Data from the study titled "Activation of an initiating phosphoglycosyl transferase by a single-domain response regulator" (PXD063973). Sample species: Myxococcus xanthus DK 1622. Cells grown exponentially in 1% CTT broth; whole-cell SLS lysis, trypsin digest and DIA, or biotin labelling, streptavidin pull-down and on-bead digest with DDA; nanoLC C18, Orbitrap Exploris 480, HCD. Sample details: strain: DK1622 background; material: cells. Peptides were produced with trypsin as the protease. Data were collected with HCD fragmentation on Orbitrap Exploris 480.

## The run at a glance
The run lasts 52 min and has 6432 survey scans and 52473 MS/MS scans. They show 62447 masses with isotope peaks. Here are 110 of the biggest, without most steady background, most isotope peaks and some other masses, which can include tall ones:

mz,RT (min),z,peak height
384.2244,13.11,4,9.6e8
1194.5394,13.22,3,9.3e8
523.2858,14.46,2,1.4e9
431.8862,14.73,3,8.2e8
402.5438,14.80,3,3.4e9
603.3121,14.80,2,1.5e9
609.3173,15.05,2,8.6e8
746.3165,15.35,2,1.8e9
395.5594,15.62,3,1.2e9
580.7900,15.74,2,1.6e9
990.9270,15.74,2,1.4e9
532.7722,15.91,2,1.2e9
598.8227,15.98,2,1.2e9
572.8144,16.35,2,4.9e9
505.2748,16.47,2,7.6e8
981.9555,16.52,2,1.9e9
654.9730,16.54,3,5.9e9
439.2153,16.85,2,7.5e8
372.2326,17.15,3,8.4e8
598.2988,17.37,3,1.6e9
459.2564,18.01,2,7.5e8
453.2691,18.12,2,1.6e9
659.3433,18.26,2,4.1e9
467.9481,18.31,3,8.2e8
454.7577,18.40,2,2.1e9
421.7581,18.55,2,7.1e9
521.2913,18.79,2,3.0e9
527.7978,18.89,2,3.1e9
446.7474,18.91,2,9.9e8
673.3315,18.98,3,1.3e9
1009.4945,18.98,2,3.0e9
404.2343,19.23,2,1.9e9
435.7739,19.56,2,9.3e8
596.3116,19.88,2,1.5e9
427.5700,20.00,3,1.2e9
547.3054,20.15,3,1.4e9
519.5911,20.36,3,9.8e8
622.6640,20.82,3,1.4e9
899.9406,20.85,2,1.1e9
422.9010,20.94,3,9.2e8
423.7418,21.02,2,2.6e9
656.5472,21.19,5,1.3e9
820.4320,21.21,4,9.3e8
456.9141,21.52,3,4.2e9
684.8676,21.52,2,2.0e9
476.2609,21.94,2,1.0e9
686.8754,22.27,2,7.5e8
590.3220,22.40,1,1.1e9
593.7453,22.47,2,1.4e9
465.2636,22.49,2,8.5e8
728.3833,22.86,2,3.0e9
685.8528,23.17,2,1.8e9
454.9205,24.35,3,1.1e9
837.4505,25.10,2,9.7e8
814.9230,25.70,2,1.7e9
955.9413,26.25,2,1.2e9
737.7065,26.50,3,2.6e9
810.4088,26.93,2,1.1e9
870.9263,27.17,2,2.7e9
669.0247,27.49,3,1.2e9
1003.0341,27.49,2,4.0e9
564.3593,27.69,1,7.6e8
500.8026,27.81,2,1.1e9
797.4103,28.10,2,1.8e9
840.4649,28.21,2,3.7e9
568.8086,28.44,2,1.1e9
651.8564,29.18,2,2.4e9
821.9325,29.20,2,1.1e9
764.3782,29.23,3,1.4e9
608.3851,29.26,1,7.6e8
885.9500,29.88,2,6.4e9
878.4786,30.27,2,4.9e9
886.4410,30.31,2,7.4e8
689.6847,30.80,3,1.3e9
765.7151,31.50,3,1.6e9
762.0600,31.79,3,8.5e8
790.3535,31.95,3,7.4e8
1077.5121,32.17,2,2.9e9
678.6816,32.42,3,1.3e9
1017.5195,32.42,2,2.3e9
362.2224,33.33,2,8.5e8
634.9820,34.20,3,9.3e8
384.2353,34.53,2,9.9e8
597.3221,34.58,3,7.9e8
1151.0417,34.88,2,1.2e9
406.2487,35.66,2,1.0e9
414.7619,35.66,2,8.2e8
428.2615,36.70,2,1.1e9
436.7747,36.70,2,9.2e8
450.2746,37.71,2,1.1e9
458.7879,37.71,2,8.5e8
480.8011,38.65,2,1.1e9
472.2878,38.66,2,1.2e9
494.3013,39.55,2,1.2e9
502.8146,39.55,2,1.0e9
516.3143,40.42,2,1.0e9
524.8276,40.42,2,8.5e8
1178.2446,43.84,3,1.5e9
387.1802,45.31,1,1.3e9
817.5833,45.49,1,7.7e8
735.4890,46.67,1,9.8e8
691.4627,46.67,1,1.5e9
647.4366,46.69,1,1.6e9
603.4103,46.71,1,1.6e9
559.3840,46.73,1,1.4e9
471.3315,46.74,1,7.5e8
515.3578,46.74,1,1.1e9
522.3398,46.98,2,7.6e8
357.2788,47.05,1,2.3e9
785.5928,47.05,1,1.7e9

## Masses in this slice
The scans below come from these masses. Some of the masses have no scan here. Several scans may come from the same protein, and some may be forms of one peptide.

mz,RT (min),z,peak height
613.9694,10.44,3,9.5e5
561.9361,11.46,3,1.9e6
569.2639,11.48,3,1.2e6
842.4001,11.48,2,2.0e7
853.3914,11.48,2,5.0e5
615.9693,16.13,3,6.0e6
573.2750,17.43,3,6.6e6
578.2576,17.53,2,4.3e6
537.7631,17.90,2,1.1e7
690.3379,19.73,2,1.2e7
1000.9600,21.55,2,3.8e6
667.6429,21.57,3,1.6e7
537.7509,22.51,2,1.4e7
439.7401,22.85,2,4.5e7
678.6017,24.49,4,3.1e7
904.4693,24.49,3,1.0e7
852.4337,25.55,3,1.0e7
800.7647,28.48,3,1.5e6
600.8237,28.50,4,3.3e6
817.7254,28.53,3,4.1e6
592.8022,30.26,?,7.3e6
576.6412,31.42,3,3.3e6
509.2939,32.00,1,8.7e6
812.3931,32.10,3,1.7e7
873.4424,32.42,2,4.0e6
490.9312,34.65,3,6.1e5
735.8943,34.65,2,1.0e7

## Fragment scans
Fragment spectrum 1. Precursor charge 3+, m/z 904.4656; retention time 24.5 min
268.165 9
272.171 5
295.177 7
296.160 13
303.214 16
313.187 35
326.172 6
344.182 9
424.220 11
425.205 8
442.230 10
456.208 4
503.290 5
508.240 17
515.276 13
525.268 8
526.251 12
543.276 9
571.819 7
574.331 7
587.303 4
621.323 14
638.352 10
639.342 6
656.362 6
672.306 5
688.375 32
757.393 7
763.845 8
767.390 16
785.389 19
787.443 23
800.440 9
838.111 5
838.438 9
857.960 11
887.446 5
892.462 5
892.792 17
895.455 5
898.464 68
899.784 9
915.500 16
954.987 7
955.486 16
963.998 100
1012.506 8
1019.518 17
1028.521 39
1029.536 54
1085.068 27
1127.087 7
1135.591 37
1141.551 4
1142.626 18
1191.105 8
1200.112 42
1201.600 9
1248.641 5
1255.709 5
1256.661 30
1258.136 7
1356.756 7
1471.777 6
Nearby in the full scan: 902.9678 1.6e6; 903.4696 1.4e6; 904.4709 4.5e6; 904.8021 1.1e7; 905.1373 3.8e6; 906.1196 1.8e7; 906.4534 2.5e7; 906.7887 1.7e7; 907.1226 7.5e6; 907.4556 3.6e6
Proposed peptide: QAIETLEPDDKDTLLNQVNAAEKR
ID confidence: firm, 99%
Source protein: Uncharacterized protein (MXAN_3776, Q1D5W5)
Marked peaks:
- 303.214: y_2
- 503.290: y_4
- 574.331: y_5
- 688.375: y_6
- 787.443: y_7
- 915.500: y_8
- 1029.536: y_9
- 515.276: y_9²⁺
- 1142.626: y_10
- 571.819: y_10²⁺
- 1255.709: y_11
- 1356.756: y_12
- 1471.777: y_13
- 800.440: y_14²⁺
- 857.960: y_15²⁺
- 963.998: y_17²⁺
- 1028.521: y_18²⁺
- 1085.068: y_19²⁺
- 1135.591: y_20²⁺
- 1200.112: y_21²⁺
- 1256.661: y_22²⁺
- 313.187: b_3
- 442.230: b_4
- 543.276: b_5
- 656.362: b_6
- 1012.506: b_18²⁺
- 954.987: y_17-H2O²⁺
- 955.486: y_17-NH3²⁺
- 1019.518: y_18-H2O²⁺
- 1127.087: y_20-NH3²⁺
- 1191.105: y_21-H2O²⁺
- 295.177: b_3-H2O
- 296.160: b_3-NH3
- 424.220: b_4-H2O
- 425.205: b_4-NH3
- 525.268: b_5-H2O
- 526.251: b_5-NH3
- 638.352: b_6-H2O
- 639.342: b_6-NH3
- 767.390: b_7-H2O
- 898.464: precursor-H2O³⁺
- 326.172: int. IET-H2O
- 344.182: int. IET
- 456.208: int. PDDK

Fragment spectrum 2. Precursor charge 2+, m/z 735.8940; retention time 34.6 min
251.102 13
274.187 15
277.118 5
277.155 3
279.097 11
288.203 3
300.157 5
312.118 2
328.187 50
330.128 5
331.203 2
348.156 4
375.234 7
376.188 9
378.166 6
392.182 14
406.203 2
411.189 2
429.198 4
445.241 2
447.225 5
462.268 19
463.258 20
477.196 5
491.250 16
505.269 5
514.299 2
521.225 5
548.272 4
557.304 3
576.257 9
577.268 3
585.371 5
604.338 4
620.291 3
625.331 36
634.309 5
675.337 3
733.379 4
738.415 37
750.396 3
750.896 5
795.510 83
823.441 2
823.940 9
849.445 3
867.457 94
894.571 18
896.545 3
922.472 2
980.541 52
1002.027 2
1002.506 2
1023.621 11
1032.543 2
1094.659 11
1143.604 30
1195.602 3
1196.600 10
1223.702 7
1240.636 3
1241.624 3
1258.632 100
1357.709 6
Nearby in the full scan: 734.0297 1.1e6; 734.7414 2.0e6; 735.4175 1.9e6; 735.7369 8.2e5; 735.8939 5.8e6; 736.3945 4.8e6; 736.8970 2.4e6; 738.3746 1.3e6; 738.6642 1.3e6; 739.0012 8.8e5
Proposed peptide: LVDYIELYSSLR
ID confidence: firm, 99%
Source protein: Uncharacterized protein (MXAN_3776, Q1D5W5)
Marked peaks:
- 288.203: y_2
- 375.234: y_3
- 462.268: y_4
- 625.331: y_5
- 738.415: y_6
- 867.457: y_7
- 980.541: y_8
- 1143.604: y_9
- 1258.632: y_10
- 1357.709: y_11
- 328.187: b_3
- 491.250: b_4
- 604.338: b_5
- 733.379: b_6
- 445.241: y_4-NH3
- 849.445: y_7-H2O
- 463.258: a_4
- 251.102: int. YS
- 277.155: int. YI
- 279.097: int. DY
- 378.166: int. VDY
- 392.182: int. DYI
- 521.225: int. DYIE

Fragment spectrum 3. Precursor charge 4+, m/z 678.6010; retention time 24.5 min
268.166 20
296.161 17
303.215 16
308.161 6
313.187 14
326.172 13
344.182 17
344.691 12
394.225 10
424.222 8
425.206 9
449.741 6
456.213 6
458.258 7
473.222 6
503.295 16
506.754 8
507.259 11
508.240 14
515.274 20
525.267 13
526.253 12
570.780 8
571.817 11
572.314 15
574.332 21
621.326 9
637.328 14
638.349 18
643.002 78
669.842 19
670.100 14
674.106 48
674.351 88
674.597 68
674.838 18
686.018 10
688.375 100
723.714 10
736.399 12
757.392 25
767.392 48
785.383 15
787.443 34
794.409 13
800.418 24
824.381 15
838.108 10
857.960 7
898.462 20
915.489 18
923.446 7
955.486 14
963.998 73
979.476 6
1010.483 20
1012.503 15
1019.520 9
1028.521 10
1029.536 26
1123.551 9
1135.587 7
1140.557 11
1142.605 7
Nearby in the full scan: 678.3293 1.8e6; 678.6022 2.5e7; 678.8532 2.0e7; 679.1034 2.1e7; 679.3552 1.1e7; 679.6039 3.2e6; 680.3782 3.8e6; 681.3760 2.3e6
The same neutral mass as scan 1, at another charge and at about the same time. The peaks in common include that scan's y_7, y_9, y_9²⁺, y_10²⁺, y_15²⁺, y_17²⁺, y_18²⁺ and y_20²⁺.
Proposed peptide: QAIETLEPDDKDTLLNQVNAAEKR
ID confidence: firm, 99%
Source protein: Uncharacterized protein (MXAN_3776, Q1D5W5)
Marked peaks:
- 303.215: y_2
- 503.295: y_4
- 574.332: y_5
- 688.375: y_6
- 344.691: y_6²⁺
- 787.443: y_7
- 394.225: y_7²⁺
- 458.258: y_8²⁺
- 1029.536: y_9
- 515.274: y_9²⁺
- 571.817: y_10²⁺
- 736.399: y_13²⁺
- 857.960: y_15²⁺
- 572.314: y_15³⁺
- 963.998: y_17²⁺
- 643.002: y_17³⁺
- 1028.521: y_18²⁺
- 686.018: y_18³⁺
- 723.714: y_19³⁺
- 1135.587: y_20²⁺
- 757.392: y_20³⁺
- 838.108: y_22³⁺
- 313.187: b_3
- 785.383: b_14²⁺
- 1012.503: b_18²⁺
- 449.741: y_8-NH3²⁺
- 955.486: y_17-NH3²⁺
- 1019.520: y_18-H2O²⁺
- 296.161: b_3-NH3
- 424.222: b_4-H2O
- 425.206: b_4-NH3
- 525.267: b_5-H2O
- 526.253: b_5-NH3
- 638.349: b_6-H2O
- 767.392: b_7-H2O
- 979.476: b_9-H2O
- 674.106: precursor-H2O⁴⁺
- 674.351: precursor-NH3⁴⁺
- 326.172: int. IET-H2O
- 344.182: int. IET
- 456.213: int. PDDK
- 473.222: int. ETLE
- 674.597: precursor-NH3⁴⁺+i

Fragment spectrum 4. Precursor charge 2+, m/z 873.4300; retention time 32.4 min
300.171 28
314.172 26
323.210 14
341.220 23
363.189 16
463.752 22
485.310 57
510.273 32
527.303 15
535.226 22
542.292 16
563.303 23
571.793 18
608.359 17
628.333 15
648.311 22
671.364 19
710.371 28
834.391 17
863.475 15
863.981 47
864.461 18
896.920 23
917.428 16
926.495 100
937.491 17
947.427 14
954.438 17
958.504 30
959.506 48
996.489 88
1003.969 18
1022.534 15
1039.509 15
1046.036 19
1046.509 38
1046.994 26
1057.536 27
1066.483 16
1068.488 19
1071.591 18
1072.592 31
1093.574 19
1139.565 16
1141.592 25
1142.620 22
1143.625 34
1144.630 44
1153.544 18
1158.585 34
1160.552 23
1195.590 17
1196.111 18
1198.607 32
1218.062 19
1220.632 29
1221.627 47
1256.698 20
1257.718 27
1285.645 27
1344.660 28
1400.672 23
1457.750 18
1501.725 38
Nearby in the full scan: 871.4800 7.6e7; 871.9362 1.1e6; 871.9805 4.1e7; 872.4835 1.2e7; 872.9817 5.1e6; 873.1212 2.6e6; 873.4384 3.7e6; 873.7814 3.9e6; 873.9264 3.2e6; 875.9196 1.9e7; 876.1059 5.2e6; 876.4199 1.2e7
Proposed peptide: MLTDSGGFQVFSLSEK
ID confidence: good, 90%
Source protein: Queuine tRNA-ribosyltransferase (tgt, Q1D3B4)
Marked peaks:
- 363.189: y_3
- 563.303: y_5
- 710.371: y_6
- 937.491: y_8
- 1141.592: y_10
- 1198.607: y_11
- 1285.645: y_12
- 1400.672: y_13
- 1501.725: y_14

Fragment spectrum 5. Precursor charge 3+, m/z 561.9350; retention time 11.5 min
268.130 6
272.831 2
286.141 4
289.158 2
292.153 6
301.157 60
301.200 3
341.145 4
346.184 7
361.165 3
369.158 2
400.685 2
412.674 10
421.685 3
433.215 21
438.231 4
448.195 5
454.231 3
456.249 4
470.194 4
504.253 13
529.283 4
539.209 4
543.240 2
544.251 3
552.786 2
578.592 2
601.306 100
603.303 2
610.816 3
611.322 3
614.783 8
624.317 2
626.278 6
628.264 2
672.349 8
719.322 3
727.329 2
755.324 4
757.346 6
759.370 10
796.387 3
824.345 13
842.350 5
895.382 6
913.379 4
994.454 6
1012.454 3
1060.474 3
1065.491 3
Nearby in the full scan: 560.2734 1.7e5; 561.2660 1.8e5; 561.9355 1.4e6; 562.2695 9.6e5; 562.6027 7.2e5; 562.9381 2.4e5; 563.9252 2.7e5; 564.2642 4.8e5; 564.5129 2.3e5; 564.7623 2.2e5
Proposed peptide: VAPSTPAGDESAPASGGGR
ID confidence: firm, 99%
Source protein: Uncharacterized protein (MXAN_3776, Q1D5W5)
Marked peaks:
- 289.158: y_3
- 346.184: y_4
- 433.215: y_5
- 504.253: y_6
- 601.306: y_7
- 301.157: y_7²⁺
- 672.349: y_8
- 759.370: y_9
- 1060.474: y_12
- 614.783: y_14²⁺
- 757.346: y_17²⁺
- 456.249: b_5
- 796.387: b_9
- 1012.454: b_11
- 292.153: y_7-H2O²⁺
- 438.231: b_5-H2O
- 994.454: b_11-H2O
- 1065.491: b_12-H2O
- 268.130: int. PST-H2O
- 286.141: int. PST
- 341.145: int. PAGD
- 454.231: int. PSTPA

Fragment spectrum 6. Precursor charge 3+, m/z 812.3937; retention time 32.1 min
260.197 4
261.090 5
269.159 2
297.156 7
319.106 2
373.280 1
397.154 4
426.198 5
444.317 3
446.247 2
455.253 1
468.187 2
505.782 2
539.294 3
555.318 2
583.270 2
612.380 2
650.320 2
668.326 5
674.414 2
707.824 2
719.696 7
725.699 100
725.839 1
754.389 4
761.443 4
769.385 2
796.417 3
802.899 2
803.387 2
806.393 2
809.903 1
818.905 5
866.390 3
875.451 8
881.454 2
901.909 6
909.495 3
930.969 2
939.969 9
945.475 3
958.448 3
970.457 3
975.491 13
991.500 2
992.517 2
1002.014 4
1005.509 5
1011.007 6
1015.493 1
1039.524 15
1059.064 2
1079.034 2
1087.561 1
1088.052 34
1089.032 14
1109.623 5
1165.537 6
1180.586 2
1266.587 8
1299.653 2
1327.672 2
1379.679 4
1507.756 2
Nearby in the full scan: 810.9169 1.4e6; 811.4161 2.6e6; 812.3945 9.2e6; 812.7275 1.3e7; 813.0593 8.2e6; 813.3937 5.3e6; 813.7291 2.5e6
Proposed peptide: EMPGAAELEKLTC(+57.02)EDSTEALIK
ID confidence: firm, 99%
Source protein: Uncharacterized protein (MXAN_3776, Q1D5W5)
Marked peaks:
- 260.197: y_2
- 373.280: y_3
- 444.317: y_4
- 674.414: y_6
- 761.443: y_7
- 1005.509: y_9
- 1165.537: y_10
- 583.270: y_10²⁺
- 1266.587: y_11
- 1379.679: y_12
- 1507.756: y_13
- 754.389: y_13²⁺
- 818.905: y_14²⁺
- 875.451: y_15²⁺
- 939.969: y_16²⁺
- 975.491: y_17²⁺
- 1011.007: y_18²⁺
- 1039.524: y_19²⁺
- 1088.052: y_20²⁺
- 725.699: y_20³⁺
- 261.090: b_2
- 809.903: y_14-H2O²⁺
- 930.969: y_16-H2O²⁺
- 1002.014: y_18-H2O²⁺
- 1079.034: y_20-H2O²⁺
- 397.154: b_4-H2O
- 468.187: b_5-H2O
- 806.393: precursor-H2O³⁺
- 297.156: int. PGAA
- 426.198: int. PGAAE

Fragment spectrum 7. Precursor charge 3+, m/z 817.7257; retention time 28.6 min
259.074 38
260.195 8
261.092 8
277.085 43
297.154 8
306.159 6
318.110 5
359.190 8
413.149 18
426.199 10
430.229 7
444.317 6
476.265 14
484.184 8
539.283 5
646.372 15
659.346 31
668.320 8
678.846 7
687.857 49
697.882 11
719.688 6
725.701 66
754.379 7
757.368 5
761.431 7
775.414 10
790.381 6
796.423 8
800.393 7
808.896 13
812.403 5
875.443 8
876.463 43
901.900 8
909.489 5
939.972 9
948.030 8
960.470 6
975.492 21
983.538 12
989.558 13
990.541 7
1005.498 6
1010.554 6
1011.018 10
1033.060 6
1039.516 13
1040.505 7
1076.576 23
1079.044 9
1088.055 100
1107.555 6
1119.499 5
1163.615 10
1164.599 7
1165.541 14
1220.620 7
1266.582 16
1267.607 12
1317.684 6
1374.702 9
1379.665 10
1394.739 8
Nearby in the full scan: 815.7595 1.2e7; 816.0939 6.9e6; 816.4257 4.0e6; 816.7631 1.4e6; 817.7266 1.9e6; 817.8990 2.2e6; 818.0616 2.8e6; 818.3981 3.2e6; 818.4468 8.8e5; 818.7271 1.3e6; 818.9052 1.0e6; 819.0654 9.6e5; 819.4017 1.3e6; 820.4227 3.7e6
Against scan 6, this peptide measures about 16.00 Da heavier. The peaks in common include that scan's y_13²⁺, y_15²⁺, y_16²⁺, y_17²⁺, y_18²⁺, y_19²⁺, y_20²⁺ and y_20³⁺. Moved by the same mass: scan 6's b_2 to 277.085.
Proposed peptide: EM(+15.99)PGAAELEKLTC(+57.02)EDSTEALIK
ID confidence: firm, 99%
Source protein: Uncharacterized protein (MXAN_3776, Q1D5W5)
Marked peaks:
- 260.195: y_2
- 444.317: y_4
- 761.431: y_7
- 876.463: y_8
- 1005.498: y_9
- 1165.541: y_10
- 1266.582: y_11
- 1379.665: y_12
- 754.379: y_13²⁺
- 875.443: y_15²⁺
- 939.972: y_16²⁺
- 975.492: y_17²⁺
- 1011.018: y_18²⁺
- 1039.516: y_19²⁺
- 1088.055: y_20²⁺
- 725.701: y_20³⁺
- 277.085: b_2
- 430.229: y_8-NH3²⁺
- 1079.044: y_20-H2O²⁺
- 259.074: b_2-H2O
- 413.149: b_4-H2O
- 484.184: b_5-H2O
- 297.154: int. PGAA
- 426.199: int. PGAAE
- 539.283: int. PGAAEL

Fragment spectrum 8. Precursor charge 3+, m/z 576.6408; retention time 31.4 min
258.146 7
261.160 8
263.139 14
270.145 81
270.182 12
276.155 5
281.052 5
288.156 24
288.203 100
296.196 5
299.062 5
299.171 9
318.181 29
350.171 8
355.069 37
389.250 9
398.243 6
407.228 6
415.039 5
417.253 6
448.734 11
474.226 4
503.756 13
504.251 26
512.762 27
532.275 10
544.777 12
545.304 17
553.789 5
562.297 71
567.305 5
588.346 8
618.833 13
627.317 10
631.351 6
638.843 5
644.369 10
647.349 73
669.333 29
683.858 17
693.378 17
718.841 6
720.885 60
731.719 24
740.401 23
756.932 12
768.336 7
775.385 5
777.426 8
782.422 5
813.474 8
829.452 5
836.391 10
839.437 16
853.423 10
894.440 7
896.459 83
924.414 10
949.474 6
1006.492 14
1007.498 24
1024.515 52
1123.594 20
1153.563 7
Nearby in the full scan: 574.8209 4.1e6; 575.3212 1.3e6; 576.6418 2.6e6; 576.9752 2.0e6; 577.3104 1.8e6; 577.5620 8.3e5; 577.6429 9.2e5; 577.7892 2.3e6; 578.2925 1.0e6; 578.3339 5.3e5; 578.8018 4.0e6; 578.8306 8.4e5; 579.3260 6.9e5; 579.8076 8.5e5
Proposed peptide: SSLFGIVQGGLHEDLR
ID confidence: firm, 99%
Source protein: Queuine tRNA-ribosyltransferase (tgt, Q1D3B4)
Marked peaks:
- 288.203: y_2
- 532.275: y_4
- 669.333: y_5
- 782.422: y_6
- 839.437: y_7
- 896.459: y_8
- 448.734: y_8²⁺
- 1024.515: y_9
- 512.762: y_9²⁺
- 1123.594: y_10
- 562.297: y_10²⁺
- 618.833: y_11²⁺
- 647.349: y_12²⁺
- 720.885: y_13²⁺
- 777.426: y_14²⁺
- 288.156: b_3
- 1007.498: y_9-NH3
- 503.756: y_9-H2O²⁺
- 504.251: y_9-NH3²⁺
- 553.789: y_10-NH3²⁺
- 638.843: y_12-NH3²⁺
- 270.145: b_3-H2O
- 261.160: int. LF
- 270.182: int. GIV
- 318.181: int. LFG
- 398.243: int. GIVQ
- 417.253: int. FGIV

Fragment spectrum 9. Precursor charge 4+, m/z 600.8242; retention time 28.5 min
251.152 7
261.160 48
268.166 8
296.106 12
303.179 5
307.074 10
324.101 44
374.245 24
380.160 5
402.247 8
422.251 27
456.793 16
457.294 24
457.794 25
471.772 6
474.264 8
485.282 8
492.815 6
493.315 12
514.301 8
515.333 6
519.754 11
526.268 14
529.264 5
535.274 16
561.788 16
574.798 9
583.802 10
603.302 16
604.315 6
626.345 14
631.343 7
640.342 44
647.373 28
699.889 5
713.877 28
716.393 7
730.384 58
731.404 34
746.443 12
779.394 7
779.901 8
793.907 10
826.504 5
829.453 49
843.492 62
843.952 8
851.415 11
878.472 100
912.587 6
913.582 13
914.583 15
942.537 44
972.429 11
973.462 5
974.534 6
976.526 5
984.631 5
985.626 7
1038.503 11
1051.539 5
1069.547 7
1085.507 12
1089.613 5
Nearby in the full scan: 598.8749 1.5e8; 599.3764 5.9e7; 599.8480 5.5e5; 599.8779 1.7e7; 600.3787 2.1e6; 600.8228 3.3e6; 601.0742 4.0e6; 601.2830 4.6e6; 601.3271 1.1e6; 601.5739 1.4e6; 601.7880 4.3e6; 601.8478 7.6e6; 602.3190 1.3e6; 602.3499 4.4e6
Proposed peptide: LHTPHGPVETPIFMPVGTVGSVK
ID confidence: good, 90%
Source protein: Queuine tRNA-ribosyltransferase (tgt, Q1D3B4)
Marked peaks:
- 647.373: y_7
- 746.443: y_8
- 843.492: y_9
- 422.251: y_9²⁺
- 974.534: y_10
- 976.526: y_19²⁺
- 251.152: b_2
- 1069.547: b_10
- 535.274: b_10²⁺
- 583.802: b_11²⁺
- 640.342: b_12²⁺
- 713.877: b_13²⁺
- 779.394: b_14²⁺
- 604.315: b_17³⁺
- 1051.539: b_10-H2O
- 526.268: b_10-H2O²⁺
- 574.798: b_11-H2O²⁺
- 631.343: b_12-H2O²⁺
- 779.901: b_14²⁺+i
Apparently also in the isolation window: YC(+57.02)FESLLNR, 2+, precursor 601.29. Ions: b_2 324.101, y_3 402.247, y_4 515.333, y_6 731.404, y_7 878.472, y_8 1038.503

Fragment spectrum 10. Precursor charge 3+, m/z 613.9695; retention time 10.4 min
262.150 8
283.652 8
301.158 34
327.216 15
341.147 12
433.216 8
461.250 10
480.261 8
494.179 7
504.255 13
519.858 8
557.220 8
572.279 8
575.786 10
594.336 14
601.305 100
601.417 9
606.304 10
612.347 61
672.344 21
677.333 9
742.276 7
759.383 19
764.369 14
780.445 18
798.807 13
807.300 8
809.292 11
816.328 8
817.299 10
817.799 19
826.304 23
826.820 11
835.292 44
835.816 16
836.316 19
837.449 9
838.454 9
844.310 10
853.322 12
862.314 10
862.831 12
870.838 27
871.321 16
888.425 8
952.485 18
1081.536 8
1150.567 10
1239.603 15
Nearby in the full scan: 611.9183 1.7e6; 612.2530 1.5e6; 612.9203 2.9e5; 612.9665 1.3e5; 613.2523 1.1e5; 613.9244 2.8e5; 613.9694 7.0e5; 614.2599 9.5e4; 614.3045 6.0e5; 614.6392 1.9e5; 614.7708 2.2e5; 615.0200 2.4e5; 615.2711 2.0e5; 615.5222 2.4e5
Against scan 5, this peptide measures about 156.10 Da heavier. The peaks in common include that scan's y_5, y_6, y_7, y_7²⁺, y_8 and y_9. Moved by the same mass: that scan's b_5 to 612.347 (b_6 here), b_9 to 952.485 (b_10 here).
Proposed peptide: RVAPSTPAGDESAPASGGGR
ID confidence: firm, 99%
Source protein: Uncharacterized protein (MXAN_3776, Q1D5W5)
Marked peaks:
- 433.216: y_5
- 504.255: y_6
- 601.305: y_7
- 301.158: y_7²⁺
- 672.344: y_8
- 759.383: y_9
- 888.425: y_10
- 327.216: b_3
- 612.347: b_6
- 780.445: b_8
- 837.449: b_9
- 952.485: b_10
- 1081.536: b_11
- 1239.603: b_13
- 594.336: b_6-H2O
- 1150.567: b_12-H2O
- 575.786: b_12-H2O²⁺
- 341.147: int. PAGD
- 557.220: int. PAGDES
- 838.454: b_9+i

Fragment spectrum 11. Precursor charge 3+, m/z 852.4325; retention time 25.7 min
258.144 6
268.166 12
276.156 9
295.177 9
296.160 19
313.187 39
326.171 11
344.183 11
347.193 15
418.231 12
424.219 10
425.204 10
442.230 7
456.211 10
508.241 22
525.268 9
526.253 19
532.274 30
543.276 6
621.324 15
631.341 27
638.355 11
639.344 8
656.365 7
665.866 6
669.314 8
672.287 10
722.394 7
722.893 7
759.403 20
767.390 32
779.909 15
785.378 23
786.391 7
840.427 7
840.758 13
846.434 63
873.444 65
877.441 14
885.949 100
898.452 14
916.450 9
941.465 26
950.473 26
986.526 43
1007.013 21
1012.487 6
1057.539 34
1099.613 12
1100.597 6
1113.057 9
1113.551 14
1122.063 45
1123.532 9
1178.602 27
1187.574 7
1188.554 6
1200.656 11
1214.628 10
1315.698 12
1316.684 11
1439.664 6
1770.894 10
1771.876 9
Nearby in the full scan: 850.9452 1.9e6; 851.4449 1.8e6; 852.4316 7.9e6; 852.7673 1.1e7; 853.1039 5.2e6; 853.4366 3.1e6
Compared with scan 3, this peptide measures about 156.10 Da lighter. The peaks in common include that scan's b_3 and b_14²⁺. Moved by the same mass: that scan's y_4 to 347.193 (y_3 here), y_5 to 418.231 (y_4 here), y_6 to 532.274 (y_5 here), y_7 to 631.341 (y_6 here), y_9 to 873.444 (y_8 here).
Proposed peptide: QAIETLEPDDKDTLLNQVNAAEK
ID confidence: firm, 99%
Source protein: Uncharacterized protein (MXAN_3776, Q1D5W5)
Marked peaks:
- 276.156: y_2
- 347.193: y_3
- 418.231: y_4
- 532.274: y_5
- 631.341: y_6
- 759.403: y_7
- 873.444: y_8
- 986.526: y_9
- 1099.613: y_10
- 1200.656: y_11
- 1315.698: y_12
- 722.394: y_13²⁺
- 779.909: y_14²⁺
- 1770.894: y_16
- 885.949: y_16²⁺
- 950.473: y_17²⁺
- 1007.013: y_18²⁺
- 1057.539: y_19²⁺
- 1122.063: y_20²⁺
- 1178.602: y_21²⁺
- 313.187: b_3
- 442.230: b_4
- 543.276: b_5
- 656.365: b_6
- 785.378: b_14²⁺
- 258.144: y_2-H2O
- 877.441: y_16-NH3²⁺
- 941.465: y_17-H2O²⁺
- 1113.057: y_20-H2O²⁺
- 1113.551: y_20-NH3²⁺
- 295.177: b_3-H2O
- 296.160: b_3-NH3
- 424.219: b_4-H2O
- 425.204: b_4-NH3
- 525.268: b_5-H2O
- 526.253: b_5-NH3
- 638.355: b_6-H2O
- 639.344: b_6-NH3
- 767.390: b_7-H2O
- 669.314: b_12-H2O²⁺
- 1439.664: b_13-NH3
- 846.434: precursor-H2O³⁺
- 326.171: int. IET-H2O
- 344.183: int. IET
- 456.211: int. PDDK
- 672.287: int. PDDKDT
- 722.893: y_13²⁺+i

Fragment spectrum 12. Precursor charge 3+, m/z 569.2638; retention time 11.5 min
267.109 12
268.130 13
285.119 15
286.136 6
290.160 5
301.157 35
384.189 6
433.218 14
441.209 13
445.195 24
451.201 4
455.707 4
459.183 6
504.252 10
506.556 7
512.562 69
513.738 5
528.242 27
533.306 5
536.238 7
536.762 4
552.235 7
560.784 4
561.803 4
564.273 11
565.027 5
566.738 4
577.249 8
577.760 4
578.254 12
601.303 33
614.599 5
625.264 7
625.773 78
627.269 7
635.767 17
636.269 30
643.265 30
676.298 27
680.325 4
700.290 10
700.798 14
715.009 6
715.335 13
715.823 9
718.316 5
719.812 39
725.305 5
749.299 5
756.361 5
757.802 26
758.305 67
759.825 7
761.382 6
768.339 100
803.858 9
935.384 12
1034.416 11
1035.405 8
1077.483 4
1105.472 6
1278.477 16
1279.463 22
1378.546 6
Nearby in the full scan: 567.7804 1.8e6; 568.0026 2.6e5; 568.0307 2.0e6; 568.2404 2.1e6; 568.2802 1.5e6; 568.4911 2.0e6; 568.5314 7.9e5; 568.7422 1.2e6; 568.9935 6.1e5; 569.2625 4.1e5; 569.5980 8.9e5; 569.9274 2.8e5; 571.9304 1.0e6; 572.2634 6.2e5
Relative to scan 5, the neutral mass is about 21.99 Da heavier. Recurring here: that scan's y_5, y_6, y_7 and y_7²⁺. Shifted by that mass, divided by the ion's charge: scan 5's y_14²⁺ to 625.773, y_17²⁺ to 768.339.
Proposed peptide: VAPSTPAGDESAPASGGGR plus a sodium ion in place of a proton (+21.982 Da), site not determined
ID confidence: good, 90%
Source protein: Uncharacterized protein (MXAN_3776, Q1D5W5)
Marked peaks:
- 433.218: y_5
- 504.252: y_6
- 601.303: y_7
- 301.157: y_7²⁺
- 455.707: y_10²⁺
- 577.249: y_13²⁺
- 625.773: y_14²⁺
- 676.298: y_15²⁺
- 719.812: y_16²⁺
- 768.339: y_17²⁺
- 512.562: y_17³⁺
- 803.858: y_18²⁺
- 536.238: y_18³⁺
- 1105.472: b_12
- 759.825: y_17-NH3²⁺
- 1077.483: a_12

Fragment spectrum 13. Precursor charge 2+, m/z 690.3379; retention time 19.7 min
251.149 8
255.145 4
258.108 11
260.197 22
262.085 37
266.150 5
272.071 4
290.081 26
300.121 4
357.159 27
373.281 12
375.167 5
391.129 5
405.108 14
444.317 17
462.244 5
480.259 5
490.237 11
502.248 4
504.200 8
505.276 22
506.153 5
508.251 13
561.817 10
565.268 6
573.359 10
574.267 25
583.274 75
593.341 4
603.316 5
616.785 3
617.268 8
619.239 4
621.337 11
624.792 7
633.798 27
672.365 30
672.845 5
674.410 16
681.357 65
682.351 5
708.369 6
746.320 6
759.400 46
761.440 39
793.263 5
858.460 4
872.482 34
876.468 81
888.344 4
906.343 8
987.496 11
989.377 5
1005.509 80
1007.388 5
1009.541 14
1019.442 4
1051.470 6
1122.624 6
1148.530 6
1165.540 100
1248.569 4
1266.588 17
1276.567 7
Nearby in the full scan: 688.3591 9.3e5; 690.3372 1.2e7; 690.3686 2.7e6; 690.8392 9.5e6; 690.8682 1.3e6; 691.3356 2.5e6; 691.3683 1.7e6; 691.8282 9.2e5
Relative to scan 6, the neutral mass is about 1055.50 Da lighter. Shared peaks include scan 6's y_3, y_4, y_6, y_7, y_9, y_10, y_10²⁺ and y_11.
Proposed peptide: LTC(+57.02)EDSTEALIK
ID confidence: firm, 99%
Source protein: Uncharacterized protein (MXAN_3776, Q1D5W5)
Marked peaks:
- 260.197: y_2
- 373.281: y_3
- 444.317: y_4
- 573.359: y_5
- 674.410: y_6
- 761.440: y_7
- 876.468: y_8
- 1005.509: y_9
- 1165.540: y_10
- 583.274: y_10²⁺
- 1266.588: y_11
- 633.798: y_11²⁺
- 375.167: b_3
- 619.239: b_5
- 858.460: y_8-H2O
- 987.496: y_9-H2O
- 574.267: y_10-H2O²⁺
- 1248.569: y_11-H2O
- 624.792: y_11-H2O²⁺
- 357.159: b_3-H2O
- 262.085: int. TC(+57.02)
- 272.071: int. C(+57.02)E-H2O
- 290.081: int. C(+57.02)E
- 391.129: int. TC(+57.02)E
- 405.108: int. C(+57.02)ED
- 506.153: int. TC(+57.02)ED

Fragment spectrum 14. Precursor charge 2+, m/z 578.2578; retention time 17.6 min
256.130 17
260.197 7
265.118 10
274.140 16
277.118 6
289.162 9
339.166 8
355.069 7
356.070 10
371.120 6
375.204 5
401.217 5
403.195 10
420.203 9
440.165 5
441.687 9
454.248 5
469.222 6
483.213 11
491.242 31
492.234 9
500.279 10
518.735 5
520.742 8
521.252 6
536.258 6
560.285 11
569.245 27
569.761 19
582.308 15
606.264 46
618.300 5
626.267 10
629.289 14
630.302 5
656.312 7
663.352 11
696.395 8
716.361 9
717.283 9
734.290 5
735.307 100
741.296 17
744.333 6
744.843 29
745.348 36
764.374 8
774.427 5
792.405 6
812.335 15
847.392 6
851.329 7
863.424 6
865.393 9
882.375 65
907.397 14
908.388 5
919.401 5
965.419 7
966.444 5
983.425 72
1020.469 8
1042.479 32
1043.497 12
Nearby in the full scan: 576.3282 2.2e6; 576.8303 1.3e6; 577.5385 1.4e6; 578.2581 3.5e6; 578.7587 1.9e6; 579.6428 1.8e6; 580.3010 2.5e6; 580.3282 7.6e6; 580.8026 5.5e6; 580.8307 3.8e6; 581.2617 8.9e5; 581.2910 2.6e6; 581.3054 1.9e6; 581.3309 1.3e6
Proposed peptide: TATFEDAMNR
ID confidence: firm, 99%
Source protein: Uncharacterized protein (MXAN_3776, Q1D5W5)
Marked peaks:
- 289.162: y_2
- 420.203: y_3
- 491.242: y_4
- 606.264: y_5
- 735.307: y_6
- 882.375: y_7
- 441.687: y_7²⁺
- 983.425: y_8
- 274.140: b_3
- 965.419: y_8-H2O
- 483.213: y_8-H2O²⁺
- 518.735: y_9-H2O²⁺
- 256.130: b_3-H2O
- 403.195: b_4-H2O
- 569.245: precursor-H2O²⁺
- 277.118: int. FE

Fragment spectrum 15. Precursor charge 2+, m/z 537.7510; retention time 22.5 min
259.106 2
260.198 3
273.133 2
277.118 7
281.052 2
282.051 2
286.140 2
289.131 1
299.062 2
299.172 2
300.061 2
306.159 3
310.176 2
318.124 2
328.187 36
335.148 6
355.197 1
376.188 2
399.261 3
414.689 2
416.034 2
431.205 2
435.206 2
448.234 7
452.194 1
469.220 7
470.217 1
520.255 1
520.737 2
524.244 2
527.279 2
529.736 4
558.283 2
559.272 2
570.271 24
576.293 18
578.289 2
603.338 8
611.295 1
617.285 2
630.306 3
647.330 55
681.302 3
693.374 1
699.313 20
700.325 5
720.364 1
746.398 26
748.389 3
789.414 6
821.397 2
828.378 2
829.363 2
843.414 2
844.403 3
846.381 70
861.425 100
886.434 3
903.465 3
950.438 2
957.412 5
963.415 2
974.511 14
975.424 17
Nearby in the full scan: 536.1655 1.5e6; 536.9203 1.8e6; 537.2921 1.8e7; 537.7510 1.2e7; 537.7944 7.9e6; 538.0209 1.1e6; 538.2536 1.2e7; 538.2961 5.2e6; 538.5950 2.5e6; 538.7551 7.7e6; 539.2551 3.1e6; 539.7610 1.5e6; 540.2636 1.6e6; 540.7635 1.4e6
Proposed peptide: VEFETYMR
ID confidence: firm, 99%
Source protein: Uncharacterized protein (MXAN_3776, Q1D5W5)
Marked peaks:
- 306.159: y_2
- 469.220: y_3
- 570.271: y_4
- 699.313: y_5
- 846.381: y_6
- 975.424: y_7
- 376.188: b_3
- 289.131: y_2-NH3
- 452.194: y_3-NH3
- 681.302: y_5-H2O
- 828.378: y_6-H2O
- 414.689: y_6-H2O²⁺
- 957.412: y_7-H2O
Apparently also in the isolation window: VLDVAQLC(+57.02)R, 2+, precursor 537.29. Ions: b_3 328.187, y_2 335.148, y_3 448.234, y_4 576.293, y_5 647.330, y_6 746.398, y_7 861.425, y_8 974.511

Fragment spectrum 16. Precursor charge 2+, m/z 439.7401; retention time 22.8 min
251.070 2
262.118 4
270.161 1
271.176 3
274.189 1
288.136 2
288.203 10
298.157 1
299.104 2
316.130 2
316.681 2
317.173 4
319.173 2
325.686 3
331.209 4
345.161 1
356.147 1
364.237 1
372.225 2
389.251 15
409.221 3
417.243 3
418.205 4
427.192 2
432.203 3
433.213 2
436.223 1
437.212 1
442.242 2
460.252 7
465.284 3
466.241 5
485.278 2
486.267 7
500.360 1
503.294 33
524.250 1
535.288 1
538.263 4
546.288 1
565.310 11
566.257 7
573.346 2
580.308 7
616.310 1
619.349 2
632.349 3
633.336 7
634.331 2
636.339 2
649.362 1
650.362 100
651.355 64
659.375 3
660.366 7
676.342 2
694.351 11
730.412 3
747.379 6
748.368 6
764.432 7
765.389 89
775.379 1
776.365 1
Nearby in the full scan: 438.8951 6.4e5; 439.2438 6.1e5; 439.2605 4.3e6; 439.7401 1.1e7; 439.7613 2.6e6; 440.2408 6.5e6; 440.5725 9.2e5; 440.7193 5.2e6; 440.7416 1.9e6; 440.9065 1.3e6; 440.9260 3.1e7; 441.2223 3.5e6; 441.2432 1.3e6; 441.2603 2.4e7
Proposed peptide: LDFNTLR
ID confidence: good, 90%
Source protein: Uncharacterized protein (MXAN_3776, Q1D5W5)
Marked peaks:
- 288.203: y_2
- 389.251: y_3
- 503.294: y_4
- 650.362: y_5
- 325.686: y_5²⁺
- 765.389: y_6
- 271.176: y_2-NH3
- 372.225: y_3-NH3
- 486.267: y_4-NH3
- 632.349: y_5-H2O
- 633.336: y_5-NH3
- 316.681: y_5-H2O²⁺
- 317.173: y_5-NH3²⁺
- 747.379: y_6-H2O
- 748.368: y_6-NH3
- 262.118: int. FN
Apparently also in the isolation window: WEVFSGR, 2+, precursor 440.72. Ions: b_2 316.130, y_3 319.173, y_4 466.241, y_5 565.310, y_6 694.351

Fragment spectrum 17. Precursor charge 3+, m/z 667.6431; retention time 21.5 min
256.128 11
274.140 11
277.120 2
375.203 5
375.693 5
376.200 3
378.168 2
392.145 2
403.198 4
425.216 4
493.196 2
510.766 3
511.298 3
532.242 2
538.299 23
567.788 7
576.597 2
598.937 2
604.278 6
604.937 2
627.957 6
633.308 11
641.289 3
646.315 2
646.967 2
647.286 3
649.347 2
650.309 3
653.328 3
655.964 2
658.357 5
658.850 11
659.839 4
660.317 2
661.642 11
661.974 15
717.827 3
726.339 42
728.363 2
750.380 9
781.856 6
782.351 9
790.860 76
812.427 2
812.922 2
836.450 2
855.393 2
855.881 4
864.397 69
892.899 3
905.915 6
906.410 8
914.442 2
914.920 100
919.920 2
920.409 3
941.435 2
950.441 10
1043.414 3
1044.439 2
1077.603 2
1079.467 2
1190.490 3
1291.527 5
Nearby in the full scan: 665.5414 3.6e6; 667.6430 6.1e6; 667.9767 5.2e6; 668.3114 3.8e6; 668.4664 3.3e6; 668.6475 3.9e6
Proposed peptide: TATFEDAMNRNPDLSYR
ID confidence: firm, 99%
Source protein: Uncharacterized protein (MXAN_3776, Q1D5W5)
Marked peaks:
- 425.216: y_3
- 538.299: y_4
- 653.328: y_5
- 750.380: y_6
- 375.693: y_6²⁺
- 510.766: y_8²⁺
- 567.788: y_9²⁺
- 633.308: y_10²⁺
- 726.339: y_12²⁺
- 790.860: y_13²⁺
- 864.397: y_14²⁺
- 576.597: y_14³⁺
- 914.920: y_15²⁺
- 950.441: y_16²⁺
- 274.140: b_3
- 660.317: y_11-NH3²⁺
- 717.827: y_12-NH3²⁺
- 781.856: y_13-H2O²⁺
- 782.351: y_13-NH3²⁺
- 855.393: y_14-H2O²⁺
- 855.881: y_14-NH3²⁺
- 905.915: y_15-H2O²⁺
- 906.410: y_15-NH3²⁺
- 941.435: y_16-H2O²⁺
- 256.128: b_3-H2O
- 403.198: b_4-H2O
- 532.242: b_5-H2O
- 661.642: precursor-H2O³⁺
- 661.974: precursor-NH3³⁺
- 277.120: int. FE
- 378.168: int. TFE
- 392.145: int. FED
- 493.196: int. TFED

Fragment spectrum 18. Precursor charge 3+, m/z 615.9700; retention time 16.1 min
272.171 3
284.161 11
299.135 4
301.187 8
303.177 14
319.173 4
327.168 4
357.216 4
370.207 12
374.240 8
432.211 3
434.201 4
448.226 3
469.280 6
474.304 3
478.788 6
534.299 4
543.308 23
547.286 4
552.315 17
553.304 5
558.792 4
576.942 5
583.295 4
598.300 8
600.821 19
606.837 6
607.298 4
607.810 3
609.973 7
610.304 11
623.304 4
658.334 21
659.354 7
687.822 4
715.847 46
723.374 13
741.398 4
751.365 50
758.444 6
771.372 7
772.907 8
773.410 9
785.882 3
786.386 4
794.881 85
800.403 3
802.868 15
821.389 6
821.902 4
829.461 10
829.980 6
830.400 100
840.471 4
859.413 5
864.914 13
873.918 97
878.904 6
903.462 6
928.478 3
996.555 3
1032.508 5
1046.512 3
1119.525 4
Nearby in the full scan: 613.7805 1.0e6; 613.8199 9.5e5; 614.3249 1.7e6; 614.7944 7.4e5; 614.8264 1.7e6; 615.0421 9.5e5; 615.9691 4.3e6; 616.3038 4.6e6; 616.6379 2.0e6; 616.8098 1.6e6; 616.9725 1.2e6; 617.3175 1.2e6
Proposed peptide: VSASADDDEVVLRGEQR
ID confidence: good, 90%
Marked peaks:
- 303.177: y_2
- 478.788: y_8²⁺
- 543.308: y_9²⁺
- 600.821: y_10²⁺
- 658.334: y_11²⁺
- 715.847: y_12²⁺
- 751.365: y_13²⁺
- 794.881: y_14²⁺
- 830.400: y_15²⁺
- 873.918: y_16²⁺
- 741.398: y_6-NH3
- 840.471: y_7-NH3
- 534.299: y_9-H2O²⁺
- 785.882: y_14-H2O²⁺
- 821.389: y_15-H2O²⁺
- 864.914: y_16-H2O²⁺
- 327.168: b_4-H2O
- 786.386: y_14-H2O²⁺+i

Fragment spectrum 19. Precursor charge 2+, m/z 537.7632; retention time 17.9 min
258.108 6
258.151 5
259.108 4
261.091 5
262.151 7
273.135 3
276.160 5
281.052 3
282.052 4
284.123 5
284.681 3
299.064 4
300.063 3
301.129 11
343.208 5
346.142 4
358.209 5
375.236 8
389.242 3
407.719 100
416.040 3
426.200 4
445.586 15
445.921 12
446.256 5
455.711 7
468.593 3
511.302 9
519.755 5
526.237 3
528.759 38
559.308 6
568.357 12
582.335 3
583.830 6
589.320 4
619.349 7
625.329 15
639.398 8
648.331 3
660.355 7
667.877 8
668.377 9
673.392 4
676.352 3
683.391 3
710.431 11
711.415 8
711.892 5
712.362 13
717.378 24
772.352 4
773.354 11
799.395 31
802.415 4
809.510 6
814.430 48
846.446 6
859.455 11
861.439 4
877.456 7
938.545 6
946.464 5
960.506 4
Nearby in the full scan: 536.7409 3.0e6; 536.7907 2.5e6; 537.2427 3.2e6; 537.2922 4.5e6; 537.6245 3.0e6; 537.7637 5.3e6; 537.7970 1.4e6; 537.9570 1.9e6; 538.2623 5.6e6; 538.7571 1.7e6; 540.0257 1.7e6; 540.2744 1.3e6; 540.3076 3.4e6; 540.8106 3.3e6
Proposed peptide: EMPGAAELEK
ID confidence: good, 90%
Source protein: Uncharacterized protein (MXAN_3776, Q1D5W5)
Marked peaks:
- 389.242: y_3
- 589.320: y_5
- 660.355: y_6
- 717.378: y_7
- 814.430: y_8
- 407.719: y_8²⁺
- 261.091: b_2
- 528.759: precursor-H2O²⁺
- 426.200: int. PGAAE
Apparently also in the isolation window: QFSSSYLSR, 2+, precursor 537.76. Ions: y_2 262.151, y_3 375.236, y_5 625.329, y_6 712.362, y_7 799.395, y_8 946.464

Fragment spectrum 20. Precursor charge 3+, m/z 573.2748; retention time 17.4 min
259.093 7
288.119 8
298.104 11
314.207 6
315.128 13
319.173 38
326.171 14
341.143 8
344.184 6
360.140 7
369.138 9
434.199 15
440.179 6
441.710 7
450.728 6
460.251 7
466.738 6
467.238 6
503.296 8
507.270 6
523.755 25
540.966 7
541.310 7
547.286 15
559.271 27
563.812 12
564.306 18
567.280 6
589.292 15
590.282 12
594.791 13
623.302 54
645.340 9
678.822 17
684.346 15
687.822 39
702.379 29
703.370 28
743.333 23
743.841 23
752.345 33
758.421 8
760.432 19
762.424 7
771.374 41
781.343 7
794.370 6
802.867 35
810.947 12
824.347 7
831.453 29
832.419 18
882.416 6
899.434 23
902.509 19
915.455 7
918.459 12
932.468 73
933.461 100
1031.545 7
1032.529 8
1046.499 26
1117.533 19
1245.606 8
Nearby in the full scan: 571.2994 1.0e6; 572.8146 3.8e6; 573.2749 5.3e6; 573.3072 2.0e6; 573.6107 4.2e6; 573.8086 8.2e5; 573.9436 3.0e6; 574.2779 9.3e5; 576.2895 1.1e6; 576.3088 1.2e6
Proposed peptide: ITEEGAAFQSHLDGSR
ID confidence: firm, 99%
Source protein: Queuine tRNA-ribosyltransferase (tgt, Q1D3B4)
Marked peaks:
- 319.173: y_3
- 434.199: y_4
- 547.286: y_5
- 684.346: y_6
- 771.374: y_7
- 899.434: y_8
- 1046.499: y_9
- 523.755: y_9²⁺
- 1117.533: y_10
- 559.271: y_10²⁺
- 594.791: y_11²⁺
- 1245.606: y_12
- 623.302: y_12²⁺
- 687.822: y_13²⁺
- 752.345: y_14²⁺
- 802.867: y_15²⁺
- 344.184: b_3
- 441.710: y_8-NH3²⁺
- 678.822: y_13-H2O²⁺
- 743.333: y_14-H2O²⁺
- 326.171: b_3-H2O
- 259.093: int. EE
- 360.140: int. TEE
- 743.841: y_14-H2O²⁺+i
Apparently also in the isolation window: LVTELENQAK, 2+, precursor 572.81. Ions: b_3 314.207, y_4 460.251, y_5 589.292, y_6 702.379, y_8 932.468

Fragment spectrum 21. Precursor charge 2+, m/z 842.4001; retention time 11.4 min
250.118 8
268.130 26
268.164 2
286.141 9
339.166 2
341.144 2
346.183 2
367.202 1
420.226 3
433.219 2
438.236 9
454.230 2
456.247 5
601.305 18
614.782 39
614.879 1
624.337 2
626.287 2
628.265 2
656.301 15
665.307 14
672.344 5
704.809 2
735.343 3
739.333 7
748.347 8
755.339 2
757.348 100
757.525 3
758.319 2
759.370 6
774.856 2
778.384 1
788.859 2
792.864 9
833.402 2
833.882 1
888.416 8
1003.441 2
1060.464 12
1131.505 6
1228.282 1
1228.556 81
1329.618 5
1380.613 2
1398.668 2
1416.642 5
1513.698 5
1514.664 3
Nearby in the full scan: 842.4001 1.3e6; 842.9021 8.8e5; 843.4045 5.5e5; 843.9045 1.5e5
Same neutral mass as scan 5, in a different charge state and at about the same time. Recurring here: that scan's y_4, y_5, y_7, y_8, y_9, y_12, y_14²⁺ and y_17²⁺.
Proposed peptide: VAPSTPAGDESAPASGGGR
ID confidence: firm, 99%
Source protein: Uncharacterized protein (MXAN_3776, Q1D5W5)
Marked peaks:
- 346.183: y_4
- 433.219: y_5
- 601.305: y_7
- 672.344: y_8
- 759.370: y_9
- 888.416: y_10
- 1003.441: y_11
- 1060.464: y_12
- 1131.505: y_13
- 1228.556: y_14
- 614.782: y_14²⁺
- 1329.618: y_15
- 665.307: y_15²⁺
- 1416.642: y_16
- 1513.698: y_17
- 757.348: y_17²⁺
- 792.864: y_18²⁺
- 268.164: b_3
- 456.247: b_5
- 624.337: b_7
- 656.301: y_15-H2O²⁺
- 748.347: y_17-H2O²⁺
- 438.236: b_5-H2O
- 778.384: b_9-H2O
- 833.402: precursor-H2O²⁺
- 833.882: precursor-NH3²⁺
- 268.130: int. PST-H2O
- 286.141: int. PST
- 341.144: int. PAGD
- 454.230: int. PSTPA

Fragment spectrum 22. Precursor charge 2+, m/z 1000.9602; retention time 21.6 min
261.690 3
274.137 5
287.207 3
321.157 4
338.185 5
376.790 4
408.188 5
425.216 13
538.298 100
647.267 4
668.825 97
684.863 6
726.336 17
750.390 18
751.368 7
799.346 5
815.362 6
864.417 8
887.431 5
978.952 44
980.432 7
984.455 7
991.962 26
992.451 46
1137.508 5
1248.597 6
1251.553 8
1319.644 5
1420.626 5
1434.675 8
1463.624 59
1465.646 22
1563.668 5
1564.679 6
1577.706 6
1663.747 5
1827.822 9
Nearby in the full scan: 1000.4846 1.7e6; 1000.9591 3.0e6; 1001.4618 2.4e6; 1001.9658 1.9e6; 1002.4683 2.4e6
Same neutral mass as scan 17, at another charge and at about the same time. Recurring here: that scan's b_3, y_3, y_4, y_6 and y_12²⁺.
Proposed peptide: TATFEDAMNRNPDLSYR
ID confidence: firm, 99%
Source protein: Uncharacterized protein (MXAN_3776, Q1D5W5)
Marked peaks:
- 338.185: y_2
- 425.216: y_3
- 538.298: y_4
- 750.390: y_6
- 864.417: y_7
- 668.825: y_11²⁺
- 726.336: y_12²⁺
- 274.137: b_3
- 1137.508: b_10
- 1251.553: b_11
- 1463.624: b_13
- 1663.747: b_15
- 321.157: y_2-NH3
- 408.188: y_3-NH3
- 1248.597: y_10-NH3
- 1563.668: y_13-NH3
- 647.267: b_6-H2O
- 991.962: precursor-H2O²⁺
- 992.451: precursor-NH3²⁺
- 1564.679: y_13-NH3+i

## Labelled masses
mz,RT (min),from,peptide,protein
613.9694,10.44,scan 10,RVAPSTPAGDESAPASGGGR,Uncharacterized protein (Q1D5W5)
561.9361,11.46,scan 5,VAPSTPAGDESAPASGGGR,Uncharacterized protein (Q1D5W5)
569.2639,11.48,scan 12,VAPSTPAGDESAPASGGGR + a sodium ion in place of a proton (+21.982 Da) (site open),Uncharacterized protein (Q1D5W5)
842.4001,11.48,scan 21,VAPSTPAGDESAPASGGGR,Uncharacterized protein (Q1D5W5)
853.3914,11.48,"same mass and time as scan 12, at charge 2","VAPSTPAGDESAPASGGGR plus a sodium ion in place of a proton (+21.982 Da), site not determined",Uncharacterized protein (Q1D5W5)
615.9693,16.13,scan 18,VSASADDDEVVLRGEQR,-
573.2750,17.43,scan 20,ITEEGAAFQSHLDGSR,tgt
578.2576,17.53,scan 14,TATFEDAMNR,Uncharacterized protein (Q1D5W5)
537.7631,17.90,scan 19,EMPGAAELEK,Uncharacterized protein (Q1D5W5)
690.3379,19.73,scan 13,LTC(+57.02)EDSTEALIK,Uncharacterized protein (Q1D5W5)
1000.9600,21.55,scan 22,TATFEDAMNRNPDLSYR,Uncharacterized protein (Q1D5W5)
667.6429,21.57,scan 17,TATFEDAMNRNPDLSYR,Uncharacterized protein (Q1D5W5)
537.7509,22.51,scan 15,VEFETYMR,Uncharacterized protein (Q1D5W5)
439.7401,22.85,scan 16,LDFNTLR,Uncharacterized protein (Q1D5W5)
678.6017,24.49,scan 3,QAIETLEPDDKDTLLNQVNAAEKR,Uncharacterized protein (Q1D5W5)
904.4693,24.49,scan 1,QAIETLEPDDKDTLLNQVNAAEKR,Uncharacterized protein (Q1D5W5)
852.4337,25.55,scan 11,QAIETLEPDDKDTLLNQVNAAEK,Uncharacterized protein (Q1D5W5)
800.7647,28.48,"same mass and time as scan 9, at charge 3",LHTPHGPVETPIFMPVGTVGSVK,tgt
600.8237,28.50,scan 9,LHTPHGPVETPIFMPVGTVGSVK,tgt
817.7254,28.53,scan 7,EM(+15.99)PGAAELEKLTC(+57.02)EDSTEALIK,Uncharacterized protein (Q1D5W5)
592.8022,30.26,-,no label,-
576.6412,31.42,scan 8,SSLFGIVQGGLHEDLR,tgt
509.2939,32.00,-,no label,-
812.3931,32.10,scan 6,EMPGAAELEKLTC(+57.02)EDSTEALIK,Uncharacterized protein (Q1D5W5)
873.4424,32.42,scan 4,MLTDSGGFQVFSLSEK,tgt
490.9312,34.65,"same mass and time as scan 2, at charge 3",LVDYIELYSSLR,Uncharacterized protein (Q1D5W5)
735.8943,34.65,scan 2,LVDYIELYSSLR,Uncharacterized protein (Q1D5W5)

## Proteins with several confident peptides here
- Scans 1, 2, 3, 5, 6, 7, 10, 11, 12, 13, 14, 15, 16, 17, 19, 21 and 22: 12 peptides of Uncharacterized protein (MXAN_3776, Q1D5W5). These scans cover residues 48-69, 81-92, 95-111, 133-140 and 162-211 of its 215 residues.
- Scans 4, 8, 9 and 20: 4 peptides of Queuine tRNA-ribosyltransferase (tgt, Q1D3B4). These scans cover residues 21-43, 90-105, 108-123 and 182-197 of its 378 residues.